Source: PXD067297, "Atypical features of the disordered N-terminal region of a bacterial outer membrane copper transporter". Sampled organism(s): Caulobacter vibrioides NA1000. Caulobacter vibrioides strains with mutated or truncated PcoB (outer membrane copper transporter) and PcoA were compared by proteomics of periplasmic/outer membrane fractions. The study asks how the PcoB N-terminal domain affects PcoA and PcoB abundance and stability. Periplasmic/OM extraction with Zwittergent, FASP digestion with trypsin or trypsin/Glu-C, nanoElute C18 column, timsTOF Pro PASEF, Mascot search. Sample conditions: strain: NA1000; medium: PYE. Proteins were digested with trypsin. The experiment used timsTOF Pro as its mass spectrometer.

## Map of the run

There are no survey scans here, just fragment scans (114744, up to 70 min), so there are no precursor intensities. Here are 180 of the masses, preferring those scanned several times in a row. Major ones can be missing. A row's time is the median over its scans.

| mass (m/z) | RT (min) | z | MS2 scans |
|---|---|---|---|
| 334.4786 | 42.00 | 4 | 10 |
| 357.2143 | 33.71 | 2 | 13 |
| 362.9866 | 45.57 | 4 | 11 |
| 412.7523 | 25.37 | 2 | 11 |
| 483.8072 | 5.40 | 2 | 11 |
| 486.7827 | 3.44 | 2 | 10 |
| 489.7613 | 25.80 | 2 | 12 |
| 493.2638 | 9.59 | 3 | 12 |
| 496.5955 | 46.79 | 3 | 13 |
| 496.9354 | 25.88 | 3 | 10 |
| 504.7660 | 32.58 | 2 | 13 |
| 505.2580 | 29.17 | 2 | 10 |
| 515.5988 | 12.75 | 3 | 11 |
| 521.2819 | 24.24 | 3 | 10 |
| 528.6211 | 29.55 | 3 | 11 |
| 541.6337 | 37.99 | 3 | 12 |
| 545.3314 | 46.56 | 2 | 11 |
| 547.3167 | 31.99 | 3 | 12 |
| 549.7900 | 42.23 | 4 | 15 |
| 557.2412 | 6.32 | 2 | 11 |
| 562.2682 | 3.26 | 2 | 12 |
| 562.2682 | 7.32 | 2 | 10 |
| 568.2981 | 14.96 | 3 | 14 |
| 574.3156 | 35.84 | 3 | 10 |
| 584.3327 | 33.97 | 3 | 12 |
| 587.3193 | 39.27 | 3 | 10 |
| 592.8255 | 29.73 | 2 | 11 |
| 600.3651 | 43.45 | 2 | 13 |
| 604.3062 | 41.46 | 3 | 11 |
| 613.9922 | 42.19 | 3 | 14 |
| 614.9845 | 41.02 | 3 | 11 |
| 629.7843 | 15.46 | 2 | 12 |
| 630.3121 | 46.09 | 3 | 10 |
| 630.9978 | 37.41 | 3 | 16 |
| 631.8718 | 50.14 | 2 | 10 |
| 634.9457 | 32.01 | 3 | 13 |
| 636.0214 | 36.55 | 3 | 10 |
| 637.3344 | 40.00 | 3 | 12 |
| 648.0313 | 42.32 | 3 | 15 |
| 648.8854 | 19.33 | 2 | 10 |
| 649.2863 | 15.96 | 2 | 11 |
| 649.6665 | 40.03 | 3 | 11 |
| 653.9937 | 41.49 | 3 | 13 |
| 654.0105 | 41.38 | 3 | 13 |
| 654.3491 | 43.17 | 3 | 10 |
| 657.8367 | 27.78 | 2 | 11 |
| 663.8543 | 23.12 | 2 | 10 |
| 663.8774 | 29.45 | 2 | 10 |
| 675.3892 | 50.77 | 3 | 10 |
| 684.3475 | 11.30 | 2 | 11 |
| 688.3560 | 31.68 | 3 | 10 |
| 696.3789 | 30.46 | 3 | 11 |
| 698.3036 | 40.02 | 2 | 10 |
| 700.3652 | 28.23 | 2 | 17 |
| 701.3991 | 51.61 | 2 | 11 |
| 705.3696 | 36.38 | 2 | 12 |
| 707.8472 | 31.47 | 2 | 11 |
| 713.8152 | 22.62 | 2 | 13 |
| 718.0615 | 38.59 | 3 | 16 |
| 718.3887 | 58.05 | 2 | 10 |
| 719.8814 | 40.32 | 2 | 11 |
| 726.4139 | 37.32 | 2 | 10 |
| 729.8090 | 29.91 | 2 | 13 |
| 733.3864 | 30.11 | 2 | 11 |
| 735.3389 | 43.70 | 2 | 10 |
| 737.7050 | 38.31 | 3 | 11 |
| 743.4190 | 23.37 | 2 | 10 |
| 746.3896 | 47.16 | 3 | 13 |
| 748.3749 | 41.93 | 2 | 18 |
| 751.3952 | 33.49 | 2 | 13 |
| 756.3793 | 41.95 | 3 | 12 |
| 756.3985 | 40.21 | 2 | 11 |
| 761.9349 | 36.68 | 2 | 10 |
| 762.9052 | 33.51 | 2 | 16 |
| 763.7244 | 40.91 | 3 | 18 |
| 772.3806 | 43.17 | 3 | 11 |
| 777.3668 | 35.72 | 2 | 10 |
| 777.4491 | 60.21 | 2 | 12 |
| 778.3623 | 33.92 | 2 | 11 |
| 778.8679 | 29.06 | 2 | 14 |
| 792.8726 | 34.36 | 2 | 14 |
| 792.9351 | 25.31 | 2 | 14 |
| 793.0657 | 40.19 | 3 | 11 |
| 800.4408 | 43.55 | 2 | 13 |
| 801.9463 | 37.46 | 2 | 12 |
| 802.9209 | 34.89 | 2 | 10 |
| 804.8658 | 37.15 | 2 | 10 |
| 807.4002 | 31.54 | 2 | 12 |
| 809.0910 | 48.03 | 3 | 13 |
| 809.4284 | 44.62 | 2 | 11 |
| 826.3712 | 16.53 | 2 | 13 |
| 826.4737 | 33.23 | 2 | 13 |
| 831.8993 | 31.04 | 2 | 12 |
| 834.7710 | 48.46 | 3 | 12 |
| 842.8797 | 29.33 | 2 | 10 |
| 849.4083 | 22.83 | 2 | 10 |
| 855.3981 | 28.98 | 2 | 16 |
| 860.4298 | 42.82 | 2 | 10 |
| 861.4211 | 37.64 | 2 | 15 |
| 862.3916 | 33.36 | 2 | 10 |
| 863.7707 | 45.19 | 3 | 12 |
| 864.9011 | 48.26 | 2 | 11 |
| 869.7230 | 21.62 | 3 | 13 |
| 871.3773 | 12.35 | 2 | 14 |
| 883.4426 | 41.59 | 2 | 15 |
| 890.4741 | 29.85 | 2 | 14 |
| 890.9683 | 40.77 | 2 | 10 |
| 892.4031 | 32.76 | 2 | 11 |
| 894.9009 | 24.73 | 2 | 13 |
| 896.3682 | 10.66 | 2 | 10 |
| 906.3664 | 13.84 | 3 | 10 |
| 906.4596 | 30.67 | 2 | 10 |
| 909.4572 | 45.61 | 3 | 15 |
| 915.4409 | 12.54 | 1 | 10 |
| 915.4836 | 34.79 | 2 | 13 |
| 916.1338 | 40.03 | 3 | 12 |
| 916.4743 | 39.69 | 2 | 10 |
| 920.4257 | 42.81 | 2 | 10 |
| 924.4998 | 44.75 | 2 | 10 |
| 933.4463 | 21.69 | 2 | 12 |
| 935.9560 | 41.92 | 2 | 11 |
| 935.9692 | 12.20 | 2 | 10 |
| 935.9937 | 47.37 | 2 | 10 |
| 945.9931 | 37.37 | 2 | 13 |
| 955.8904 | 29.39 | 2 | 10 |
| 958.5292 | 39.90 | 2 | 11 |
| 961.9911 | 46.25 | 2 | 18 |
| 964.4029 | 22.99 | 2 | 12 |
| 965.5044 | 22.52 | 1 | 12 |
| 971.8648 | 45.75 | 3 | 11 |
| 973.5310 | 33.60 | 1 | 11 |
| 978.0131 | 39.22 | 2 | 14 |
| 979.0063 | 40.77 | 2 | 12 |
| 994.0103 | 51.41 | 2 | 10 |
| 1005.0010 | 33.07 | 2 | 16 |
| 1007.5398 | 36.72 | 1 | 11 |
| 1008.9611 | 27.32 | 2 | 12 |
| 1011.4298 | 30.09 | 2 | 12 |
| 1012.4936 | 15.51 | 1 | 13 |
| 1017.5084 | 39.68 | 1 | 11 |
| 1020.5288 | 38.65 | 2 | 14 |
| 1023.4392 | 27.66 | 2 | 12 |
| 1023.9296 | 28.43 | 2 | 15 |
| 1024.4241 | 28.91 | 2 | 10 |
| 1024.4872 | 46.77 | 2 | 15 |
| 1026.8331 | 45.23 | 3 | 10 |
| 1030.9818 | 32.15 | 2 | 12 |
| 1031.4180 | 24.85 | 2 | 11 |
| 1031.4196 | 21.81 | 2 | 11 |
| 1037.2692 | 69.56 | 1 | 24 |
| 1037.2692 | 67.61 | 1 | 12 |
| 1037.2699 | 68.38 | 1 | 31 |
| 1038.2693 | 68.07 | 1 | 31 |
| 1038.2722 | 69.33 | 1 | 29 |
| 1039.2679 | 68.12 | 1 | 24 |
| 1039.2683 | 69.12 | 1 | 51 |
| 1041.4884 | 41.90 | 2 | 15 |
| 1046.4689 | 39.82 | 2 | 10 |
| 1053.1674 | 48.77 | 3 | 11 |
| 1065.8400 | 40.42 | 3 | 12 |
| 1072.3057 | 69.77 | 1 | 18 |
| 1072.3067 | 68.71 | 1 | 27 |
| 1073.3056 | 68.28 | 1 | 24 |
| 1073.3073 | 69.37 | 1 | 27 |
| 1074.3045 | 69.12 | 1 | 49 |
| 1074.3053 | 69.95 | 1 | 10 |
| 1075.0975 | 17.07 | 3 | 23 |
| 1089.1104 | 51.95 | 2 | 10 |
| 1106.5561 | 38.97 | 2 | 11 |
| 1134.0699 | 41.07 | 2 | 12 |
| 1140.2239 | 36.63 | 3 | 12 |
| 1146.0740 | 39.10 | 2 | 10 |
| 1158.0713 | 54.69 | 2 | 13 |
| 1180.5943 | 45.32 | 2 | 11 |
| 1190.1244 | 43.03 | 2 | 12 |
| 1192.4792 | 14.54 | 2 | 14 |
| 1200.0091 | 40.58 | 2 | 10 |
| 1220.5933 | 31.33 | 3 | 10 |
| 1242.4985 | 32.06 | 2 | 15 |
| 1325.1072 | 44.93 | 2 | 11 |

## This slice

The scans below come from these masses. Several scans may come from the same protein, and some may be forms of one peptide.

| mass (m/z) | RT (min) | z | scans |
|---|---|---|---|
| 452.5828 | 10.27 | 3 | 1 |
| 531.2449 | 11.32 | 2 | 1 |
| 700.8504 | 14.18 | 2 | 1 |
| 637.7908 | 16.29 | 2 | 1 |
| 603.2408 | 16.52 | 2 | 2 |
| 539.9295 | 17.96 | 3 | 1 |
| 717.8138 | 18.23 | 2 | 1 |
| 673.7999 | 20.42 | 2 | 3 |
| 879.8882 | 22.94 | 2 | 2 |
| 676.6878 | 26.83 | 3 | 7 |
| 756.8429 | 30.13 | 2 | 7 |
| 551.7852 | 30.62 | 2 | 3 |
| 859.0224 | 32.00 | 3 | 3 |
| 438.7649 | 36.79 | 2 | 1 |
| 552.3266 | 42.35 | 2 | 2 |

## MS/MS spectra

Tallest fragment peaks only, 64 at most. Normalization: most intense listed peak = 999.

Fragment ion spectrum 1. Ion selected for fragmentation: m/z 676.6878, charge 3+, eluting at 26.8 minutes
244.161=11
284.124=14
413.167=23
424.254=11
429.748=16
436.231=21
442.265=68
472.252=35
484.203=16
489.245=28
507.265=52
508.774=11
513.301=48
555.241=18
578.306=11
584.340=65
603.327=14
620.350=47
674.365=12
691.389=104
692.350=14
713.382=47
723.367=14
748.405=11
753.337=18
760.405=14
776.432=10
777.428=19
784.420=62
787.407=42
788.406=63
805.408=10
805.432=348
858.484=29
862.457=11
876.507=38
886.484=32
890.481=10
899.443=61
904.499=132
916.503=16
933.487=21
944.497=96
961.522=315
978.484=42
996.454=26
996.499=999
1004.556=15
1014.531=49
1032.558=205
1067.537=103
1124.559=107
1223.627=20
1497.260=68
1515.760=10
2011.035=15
Match: QVHAALANVGAPDAEAAPTPK
Reliability: 99%
Protein: ROS/MUCR transcriptional regulator MucR2 (mucR2, A0A0H3C684)
Fragment ions:
- 284.124: internal-APD
- 413.167: internal-PDAE
- 424.254: y4-H2O
- 436.231: b4
- 442.265: y4
- 484.203: internal-PDAEA
- 507.265: b5
- 513.301: y5
- 555.241: internal-PDAEAA
- 584.340: y6
- 603.327: b6-NH3
- 620.350: b6
- 674.365: b7-NH3
- 691.389: b7
- 713.382: y7
- 784.420: y8
- 788.406: b8-NH3
- 805.432: b8
- 876.507: a9
- 886.484: b9-H2O
- 899.443: y9
- 904.499: b9
- 944.497: b10-NH3
- 961.522: b10
- 978.484: y10-H2O
- 996.499: y10
- 1014.531: precursor 2+
- 1032.558: b11
- 1067.537: y11
- 1124.559: y12
- 1223.627: y13
- 1515.760: b16

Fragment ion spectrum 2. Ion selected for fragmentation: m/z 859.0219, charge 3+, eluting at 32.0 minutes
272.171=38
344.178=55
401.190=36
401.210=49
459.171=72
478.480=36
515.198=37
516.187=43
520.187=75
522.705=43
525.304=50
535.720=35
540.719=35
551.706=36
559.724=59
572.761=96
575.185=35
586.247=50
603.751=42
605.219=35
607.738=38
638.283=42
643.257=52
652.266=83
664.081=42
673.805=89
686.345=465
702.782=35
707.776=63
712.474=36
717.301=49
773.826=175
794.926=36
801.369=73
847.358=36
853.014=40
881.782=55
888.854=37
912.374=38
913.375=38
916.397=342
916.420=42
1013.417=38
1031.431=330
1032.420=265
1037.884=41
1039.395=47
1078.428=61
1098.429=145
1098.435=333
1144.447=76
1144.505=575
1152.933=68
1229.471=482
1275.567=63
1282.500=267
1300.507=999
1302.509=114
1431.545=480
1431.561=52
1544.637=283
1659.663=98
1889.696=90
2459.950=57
Match: EQTTHDEADAMAMIDDDPSTEPR
Reliability: 99%
Protein: Integral membrane protein (CCNA_01295, A0A0H3C7S8)
Fragment ions:
- 272.171: y2
- 401.190: y7 2+
- 401.210: y3
- 459.171: internal-IDDD
- 540.719: b10-H2O 2+
- 572.761: y10 2+
- 638.283: y11 2+
- 673.805: y12 2+
- 686.345: y6
- 707.776: b13-NH3 2+
- 801.369: y7
- 853.014: precursor-H2O 3+
- 912.374: b8
- 913.375: b8 M+1
- 916.397: y8
- 1013.417: y9-H2O
- 1031.431: y9
- 1098.435: b10
- 1144.505: y10
- 1229.471: b11
- 1275.567: y11
- 1282.500: b12-H2O
- 1300.507: b12
- 1431.545: b13
- 1544.637: b14
- 1659.663: b15
- 1889.696: b17

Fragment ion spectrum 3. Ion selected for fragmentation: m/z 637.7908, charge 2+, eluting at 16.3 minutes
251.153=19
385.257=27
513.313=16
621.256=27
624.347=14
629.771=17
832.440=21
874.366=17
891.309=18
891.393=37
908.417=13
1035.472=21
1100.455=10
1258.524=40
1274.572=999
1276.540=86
Match: not identified

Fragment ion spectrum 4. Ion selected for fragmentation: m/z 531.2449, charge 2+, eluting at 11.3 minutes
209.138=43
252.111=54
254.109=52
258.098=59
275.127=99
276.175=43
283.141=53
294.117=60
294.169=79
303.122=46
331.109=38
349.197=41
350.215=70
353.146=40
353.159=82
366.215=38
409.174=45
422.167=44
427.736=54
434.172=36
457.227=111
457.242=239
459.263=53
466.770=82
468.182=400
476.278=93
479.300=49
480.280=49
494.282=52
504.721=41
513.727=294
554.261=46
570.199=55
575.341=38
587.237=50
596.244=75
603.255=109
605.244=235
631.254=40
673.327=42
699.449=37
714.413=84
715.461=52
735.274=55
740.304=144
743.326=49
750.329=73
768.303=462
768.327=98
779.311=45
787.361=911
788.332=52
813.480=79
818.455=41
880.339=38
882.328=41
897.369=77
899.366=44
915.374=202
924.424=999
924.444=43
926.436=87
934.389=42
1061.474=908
Match: HHGGTDYFK
Reliability: 99%
Protein: ABM family monooxygenase (CCNA_02216, A0A0H3CA45)
Fragment ions:
- 252.111: internal-HGG
- 275.127: b2
- 294.117: b6-H2O 2+
- 303.122: b6 2+
- 353.159: internal-HGGT
- 457.242: y3
- 554.261: y4-H2O
- 587.237: b6-H2O
- 605.244: b6
- 673.327: y5
- 768.303: b7
- 787.361: y7
- 897.369: b8-H2O
- 915.374: b8
- 924.424: y8
- 1061.474: precursor

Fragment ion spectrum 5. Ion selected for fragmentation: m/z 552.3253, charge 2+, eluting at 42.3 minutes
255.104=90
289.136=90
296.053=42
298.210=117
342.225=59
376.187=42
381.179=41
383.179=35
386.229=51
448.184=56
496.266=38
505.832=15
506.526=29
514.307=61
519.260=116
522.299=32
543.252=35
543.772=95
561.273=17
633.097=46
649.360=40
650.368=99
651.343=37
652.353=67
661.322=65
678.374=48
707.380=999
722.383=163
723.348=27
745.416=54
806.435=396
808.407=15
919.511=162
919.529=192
Match: ALLVGGADFIK
Reliability: 90%
Protein: Metallo-dependent hydrolase (CCNA_03225, A0A0H3CCS1)
Fragment ions:
- 298.210: b3
- 376.187: internal-DFI
- 522.299: y4
- 707.380: y7
- 806.435: y8
- 919.529: y9

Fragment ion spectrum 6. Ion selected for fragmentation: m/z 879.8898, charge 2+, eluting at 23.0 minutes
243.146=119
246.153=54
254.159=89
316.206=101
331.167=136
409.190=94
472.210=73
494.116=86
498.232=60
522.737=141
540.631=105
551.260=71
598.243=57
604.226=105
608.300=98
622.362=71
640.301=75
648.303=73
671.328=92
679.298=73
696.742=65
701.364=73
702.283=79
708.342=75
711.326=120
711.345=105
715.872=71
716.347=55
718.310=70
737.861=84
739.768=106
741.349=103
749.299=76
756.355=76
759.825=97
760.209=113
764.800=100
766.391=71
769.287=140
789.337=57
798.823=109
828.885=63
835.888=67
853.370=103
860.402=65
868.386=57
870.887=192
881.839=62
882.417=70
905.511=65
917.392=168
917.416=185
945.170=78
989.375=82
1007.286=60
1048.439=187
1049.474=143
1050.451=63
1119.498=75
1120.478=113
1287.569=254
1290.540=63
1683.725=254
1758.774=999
Match: ELGGDPAAMGAANDQDAR
Reliability: 90%
Protein: Enoyl-CoA hydratase/isomerase family (CCNA_01794, A0A0H3C7F5)
Fragment ions:
- 246.153: y2
- 472.210: b5
- 640.301: b7
- 711.326: b8
- 718.310: y6
- 789.337: y7
- 860.402: y8
- 870.887: precursor-H2O 2+
- 917.416: y9
- 1048.439: y10
- 1119.498: y11
- 1287.569: y13
- 1758.774: precursor

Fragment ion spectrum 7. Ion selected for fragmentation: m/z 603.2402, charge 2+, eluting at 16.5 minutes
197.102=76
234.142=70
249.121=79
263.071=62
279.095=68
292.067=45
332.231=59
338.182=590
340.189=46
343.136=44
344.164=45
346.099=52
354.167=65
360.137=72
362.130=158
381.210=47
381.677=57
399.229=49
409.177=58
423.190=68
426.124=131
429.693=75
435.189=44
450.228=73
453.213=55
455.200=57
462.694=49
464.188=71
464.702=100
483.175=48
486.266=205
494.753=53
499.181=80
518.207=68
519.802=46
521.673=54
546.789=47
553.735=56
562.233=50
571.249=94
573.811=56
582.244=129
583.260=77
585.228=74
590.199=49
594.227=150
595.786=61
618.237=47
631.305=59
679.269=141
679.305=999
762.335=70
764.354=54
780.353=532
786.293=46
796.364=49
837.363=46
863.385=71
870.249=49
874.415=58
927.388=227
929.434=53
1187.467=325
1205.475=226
Match: YDM(+15.99)TPEDYR
Reliability: 99%
Protein: ROS/MUCR transcriptional regulator MucR2 (mucR2, A0A0H3C684)
Fragment ions:
- 263.071: internal-DM(+15.99)
- 279.095: b2
- 338.182: y2
- 381.677: y6-H2O 2+
- 453.213: y3
- 455.200: y7-H2O 2+
- 464.188: y7 2+
- 582.244: y4
- 594.227: precursor-H2O 2+
- 679.305: y5
- 762.335: y6-H2O
- 780.353: y6
- 863.385: y7-CH4SO
- 927.388: y7
- 1205.475: precursor

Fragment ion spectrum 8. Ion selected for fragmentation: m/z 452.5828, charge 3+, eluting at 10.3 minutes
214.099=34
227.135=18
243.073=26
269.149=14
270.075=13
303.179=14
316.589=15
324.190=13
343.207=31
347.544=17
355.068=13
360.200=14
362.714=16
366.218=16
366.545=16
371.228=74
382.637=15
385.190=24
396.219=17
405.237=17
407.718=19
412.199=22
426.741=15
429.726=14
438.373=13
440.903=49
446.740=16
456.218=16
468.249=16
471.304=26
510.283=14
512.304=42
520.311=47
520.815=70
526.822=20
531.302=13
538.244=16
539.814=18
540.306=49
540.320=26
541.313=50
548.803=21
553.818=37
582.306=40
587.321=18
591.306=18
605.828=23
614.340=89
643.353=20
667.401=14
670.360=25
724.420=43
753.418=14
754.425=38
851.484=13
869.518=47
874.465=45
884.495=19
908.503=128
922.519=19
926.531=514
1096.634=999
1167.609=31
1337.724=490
Match: QMGLGQGGRKPAR
Reliability: 99%
Protein: ROS/MUCR transcriptional regulator MucR2 (mucR2, A0A0H3C684)
Fragment ions:
- 343.207: y3
- 362.714: y7-NH3 2+
- 366.218: y11 3+
- 371.228: y7 2+
- 412.199: b4-H2O
- 426.741: y8-NH3 2+
- 471.304: y4
- 520.311: y10 2+
- 540.306: y11-NH3 2+
- 582.306: b12-H2O 2+
- 591.306: b12 2+
- 605.828: y12-NH3 2+
- 614.340: y12 2+
- 667.401: y6-NH3
- 724.420: y7-NH3
- 869.518: y8
- 926.531: y9
- 1096.634: y11

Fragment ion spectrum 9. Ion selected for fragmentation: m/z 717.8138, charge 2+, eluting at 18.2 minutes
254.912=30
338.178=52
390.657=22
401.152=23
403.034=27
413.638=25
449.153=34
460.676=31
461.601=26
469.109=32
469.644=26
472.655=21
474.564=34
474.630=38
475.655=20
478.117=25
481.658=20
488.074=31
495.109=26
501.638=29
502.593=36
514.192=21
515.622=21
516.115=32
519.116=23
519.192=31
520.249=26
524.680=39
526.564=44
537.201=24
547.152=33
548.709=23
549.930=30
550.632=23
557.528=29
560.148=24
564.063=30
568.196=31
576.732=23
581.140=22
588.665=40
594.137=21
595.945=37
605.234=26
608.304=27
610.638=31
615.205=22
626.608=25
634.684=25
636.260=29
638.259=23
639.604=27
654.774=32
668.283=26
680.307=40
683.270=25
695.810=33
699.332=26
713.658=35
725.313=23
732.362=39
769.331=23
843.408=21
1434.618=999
Match: TKYDM(+15.99)TPEDYR
Reliability: 60%
Protein: ROS/MUCR transcriptional regulator MucR2 (mucR2, A0A0H3C684), if the peptide is right
Fragment ions:
- 338.178: y2
- 638.259: b5-NH3
- 1434.618: precursor

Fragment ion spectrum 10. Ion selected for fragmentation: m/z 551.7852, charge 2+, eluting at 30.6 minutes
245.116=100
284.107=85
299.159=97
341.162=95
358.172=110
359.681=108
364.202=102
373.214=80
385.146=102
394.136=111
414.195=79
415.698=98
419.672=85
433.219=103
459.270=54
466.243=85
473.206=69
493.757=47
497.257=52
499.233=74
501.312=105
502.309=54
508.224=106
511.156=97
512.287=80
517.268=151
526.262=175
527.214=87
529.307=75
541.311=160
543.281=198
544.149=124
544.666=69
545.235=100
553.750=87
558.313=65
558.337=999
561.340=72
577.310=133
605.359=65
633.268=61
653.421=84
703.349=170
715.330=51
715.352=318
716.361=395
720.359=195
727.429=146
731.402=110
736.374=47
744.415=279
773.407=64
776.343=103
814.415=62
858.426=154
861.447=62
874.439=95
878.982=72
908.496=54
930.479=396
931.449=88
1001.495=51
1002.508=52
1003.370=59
Match: TAADWGLVNR
Reliability: 99%
Protein: Enoyl-CoA hydratase/isomerase family (CCNA_01794, A0A0H3C7F5)
Fragment ions:
- 364.202: y6-NH3 2+
- 501.312: y4
- 541.311: y5-NH3
- 545.235: b5
- 558.337: y5
- 744.415: y6
- 814.415: b8
- 930.479: y8

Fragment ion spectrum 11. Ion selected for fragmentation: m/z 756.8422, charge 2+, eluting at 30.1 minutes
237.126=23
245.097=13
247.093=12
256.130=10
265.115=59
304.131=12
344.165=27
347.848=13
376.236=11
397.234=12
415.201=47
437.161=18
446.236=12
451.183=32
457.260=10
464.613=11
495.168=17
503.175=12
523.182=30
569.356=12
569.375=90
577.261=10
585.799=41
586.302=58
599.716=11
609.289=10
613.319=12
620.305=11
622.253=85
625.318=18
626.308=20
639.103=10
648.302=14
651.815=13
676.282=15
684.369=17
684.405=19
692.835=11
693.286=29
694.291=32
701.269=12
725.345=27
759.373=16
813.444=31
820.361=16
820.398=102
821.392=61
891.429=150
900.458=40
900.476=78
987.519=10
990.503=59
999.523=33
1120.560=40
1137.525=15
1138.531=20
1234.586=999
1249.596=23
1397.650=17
Match: DYPM(+15.99)VAPNYAEAR
Reliability: 99%
Protein: ROS/MUCR transcriptional regulator MucR2 (mucR2, A0A0H3C684)
Fragment ions:
- 245.097: internal-PM(+15.99)
- 344.165: internal-PM(+15.99)V
- 415.201: internal-PM(+15.99)VA
- 446.236: y4
- 523.182: b4
- 609.289: y5
- 622.253: b5
- 693.286: b6
- 820.398: y7
- 891.429: y8
- 990.503: y9
- 1137.525: y10
- 1138.531: y10 M+1
- 1234.586: y11
- 1397.650: y12
Probable second peptide in the scan: TYEGYSEDPAIIR, 2+, precursor 757.36. Ions: b4 451.183, y5 569.375, y6 684.405, y7 813.444, y8 900.476, y10 1120.560, y11 1249.596

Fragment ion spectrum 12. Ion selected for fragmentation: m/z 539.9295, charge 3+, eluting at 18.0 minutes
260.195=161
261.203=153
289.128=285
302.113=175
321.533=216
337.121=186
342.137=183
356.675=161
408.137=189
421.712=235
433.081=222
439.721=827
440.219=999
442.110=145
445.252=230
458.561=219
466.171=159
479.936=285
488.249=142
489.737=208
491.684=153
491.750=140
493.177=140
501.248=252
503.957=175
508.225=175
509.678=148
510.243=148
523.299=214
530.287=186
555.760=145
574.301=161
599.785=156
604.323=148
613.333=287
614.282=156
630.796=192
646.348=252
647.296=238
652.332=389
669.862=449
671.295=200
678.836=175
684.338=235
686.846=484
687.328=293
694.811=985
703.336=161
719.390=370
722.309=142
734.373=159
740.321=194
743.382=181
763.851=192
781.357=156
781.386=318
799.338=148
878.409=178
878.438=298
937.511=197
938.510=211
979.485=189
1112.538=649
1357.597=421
Match: TKYDMTPEDYRAK
Reliability: 90%
Protein: ROS/MUCR transcriptional regulator MucR2 (mucR2, A0A0H3C684)
Fragment ions:
- 408.137: internal-EDY
- 439.721: y7 2+
- 555.760: y9 2+
- 652.332: y5
- 694.811: y11 2+
- 722.309: b6-H2O
- 740.321: b6
- 781.386: y6
- 878.438: y7
- 979.485: y8

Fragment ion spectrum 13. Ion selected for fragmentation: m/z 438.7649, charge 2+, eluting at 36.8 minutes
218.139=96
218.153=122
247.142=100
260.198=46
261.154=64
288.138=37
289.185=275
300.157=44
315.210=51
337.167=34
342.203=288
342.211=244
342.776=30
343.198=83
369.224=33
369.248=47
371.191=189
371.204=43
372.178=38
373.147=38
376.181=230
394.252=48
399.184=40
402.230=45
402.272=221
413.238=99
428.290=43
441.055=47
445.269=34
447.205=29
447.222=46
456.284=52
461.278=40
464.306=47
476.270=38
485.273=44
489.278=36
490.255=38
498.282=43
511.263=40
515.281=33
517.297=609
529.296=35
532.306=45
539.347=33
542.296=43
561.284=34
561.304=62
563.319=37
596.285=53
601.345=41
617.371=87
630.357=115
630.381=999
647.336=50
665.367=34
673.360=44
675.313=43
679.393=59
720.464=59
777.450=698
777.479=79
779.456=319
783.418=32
Match: VFLDLAAK
Reliability: 99%
Protein: ABM family monooxygenase (CCNA_02216, A0A0H3CA45)
Fragment ions:
- 218.153: y2
- 247.142: b2
- 289.185: y3
- 300.157: internal-DLA
- 342.203: internal-LDL
- 342.211: b3-H2O
- 371.191: internal-DLAA
- 402.272: y4
- 413.238: internal-LDLA
- 517.297: y5
- 630.381: y6
- 777.450: y7

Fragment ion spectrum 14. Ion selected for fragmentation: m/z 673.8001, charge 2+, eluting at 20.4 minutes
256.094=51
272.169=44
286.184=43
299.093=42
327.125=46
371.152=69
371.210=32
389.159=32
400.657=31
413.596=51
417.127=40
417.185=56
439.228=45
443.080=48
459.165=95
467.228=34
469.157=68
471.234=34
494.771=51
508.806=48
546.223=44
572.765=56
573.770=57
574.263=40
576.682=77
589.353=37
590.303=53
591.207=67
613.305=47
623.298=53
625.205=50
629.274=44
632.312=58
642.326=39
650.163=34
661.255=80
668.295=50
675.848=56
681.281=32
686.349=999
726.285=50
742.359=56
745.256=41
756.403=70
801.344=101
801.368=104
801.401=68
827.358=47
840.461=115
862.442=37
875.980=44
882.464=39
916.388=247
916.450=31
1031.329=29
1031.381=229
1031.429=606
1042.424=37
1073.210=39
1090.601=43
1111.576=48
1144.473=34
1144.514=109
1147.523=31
Relative to scan 2, the neutral mass is about 1228.46 Da lighter. The peaks in common include scan 2's y2, y6, y7, y8, y9, y10 and y10 2+.
Match: AMIDDDPSTEPR
Reliability: 99%
Protein: Integral membrane protein (CCNA_01295, A0A0H3C7S8)
Fragment ions:
- 272.169: y2
- 546.223: b5
- 572.765: y10 2+
- 629.274: y11-H2O 2+
- 661.255: b6
- 686.349: y6
- 801.368: y7
- 916.388: y8
- 1031.429: y9
- 1144.514: y10

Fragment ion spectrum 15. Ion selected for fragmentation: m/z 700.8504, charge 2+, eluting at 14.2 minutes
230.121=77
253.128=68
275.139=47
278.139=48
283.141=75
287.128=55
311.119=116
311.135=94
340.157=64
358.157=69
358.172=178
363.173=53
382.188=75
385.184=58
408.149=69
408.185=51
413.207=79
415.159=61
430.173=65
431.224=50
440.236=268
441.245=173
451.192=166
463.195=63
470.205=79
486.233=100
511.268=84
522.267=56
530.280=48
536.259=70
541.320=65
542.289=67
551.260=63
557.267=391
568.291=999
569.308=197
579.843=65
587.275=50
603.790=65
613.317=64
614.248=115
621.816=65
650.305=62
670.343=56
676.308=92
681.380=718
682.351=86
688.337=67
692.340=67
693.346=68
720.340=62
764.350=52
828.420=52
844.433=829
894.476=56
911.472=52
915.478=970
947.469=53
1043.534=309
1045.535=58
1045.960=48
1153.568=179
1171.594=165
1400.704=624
Match: SAAQQAYIGAGHAR
Reliability: 99%
Protein: Metallo-dependent hydrolase (CCNA_03225, A0A0H3CCS1)
Fragment ions:
- 340.157: b4-H2O
- 358.172: b4
- 440.236: y4
- 486.233: b5
- 511.268: y5
- 522.267: y10 2+
- 551.260: y6-NH3
- 557.267: b6
- 568.291: y6
- 613.317: y12-NH3 2+
- 621.816: y12 2+
- 681.380: y7
- 692.340: precursor-NH3 2+
- 720.340: b7
- 844.433: y8
- 915.478: y9
- 1043.534: y10
- 1171.594: y11
- 1400.704: precursor

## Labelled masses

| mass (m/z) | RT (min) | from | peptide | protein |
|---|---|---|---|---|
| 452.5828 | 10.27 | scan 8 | QMGLGQGGRKPAR | mucR2 |
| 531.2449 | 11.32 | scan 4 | HHGGTDYFK | ABM family monooxygenase (A0A0H3CA45) |
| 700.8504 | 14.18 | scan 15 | SAAQQAYIGAGHAR | Metallo-dependent hydrolase (A0A0H3CCS1) |
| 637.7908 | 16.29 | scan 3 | unassigned | - |
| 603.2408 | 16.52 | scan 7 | YDM(+15.99)TPEDYR | mucR2 |
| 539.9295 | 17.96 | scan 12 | TKYDMTPEDYRAK | mucR2 |
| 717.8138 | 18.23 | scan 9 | TKYDM(+15.99)TPEDYR (uncertain) | mucR2, if the peptide is right |
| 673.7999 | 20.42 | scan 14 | AMIDDDPSTEPR | Integral membrane protein (A0A0H3C7S8) |
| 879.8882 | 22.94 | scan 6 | ELGGDPAAMGAANDQDAR | Enoyl-CoA hydratase/isomerase family (A0A0H3C7F5) |
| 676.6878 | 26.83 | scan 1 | QVHAALANVGAPDAEAAPTPK | mucR2 |
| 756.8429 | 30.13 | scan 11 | DYPM(+15.99)VAPNYAEAR | mucR2 |
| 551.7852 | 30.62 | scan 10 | TAADWGLVNR | Enoyl-CoA hydratase/isomerase family (A0A0H3C7F5) |
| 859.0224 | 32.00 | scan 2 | EQTTHDEADAMAMIDDDPSTEPR | Integral membrane protein (A0A0H3C7S8) |
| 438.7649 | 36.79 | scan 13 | VFLDLAAK | ABM family monooxygenase (A0A0H3CA45) |
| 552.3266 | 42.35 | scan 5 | ALLVGGADFIK | Metallo-dependent hydrolase (A0A0H3CCS1) |

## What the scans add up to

- Scans 1, 7, 8, 11 and 12: 5 peptides of ROS/MUCR transcriptional regulator MucR2 (mucR2, A0A0H3C684). These scans cover residues 35-55, 88-100, 106-118 and 124-136 of its 139 residues. Scan 9 may belong here too.
- Scans 2 and 14: 2 peptides of Integral membrane protein (CCNA_01295, A0A0H3C7S8). These scans cover residues 101-123 of its 246 residues.
- Scans 4 and 13: 2 peptides of ABM family monooxygenase (CCNA_02216, A0A0H3CA45). These scans cover residues 21-28 and 65-73 of its 96 residues.
- Scans 5 and 15: 2 peptides of Metallo-dependent hydrolase (CCNA_03225, A0A0H3CCS1). These scans cover residues 106-119 and 203-213 of its 431 residues.
- Scans 6 and 10: 2 peptides of Enoyl-CoA hydratase/isomerase family (CCNA_01794, A0A0H3C7F5). These scans cover residues 66-83 and 169-178 of its 256 residues.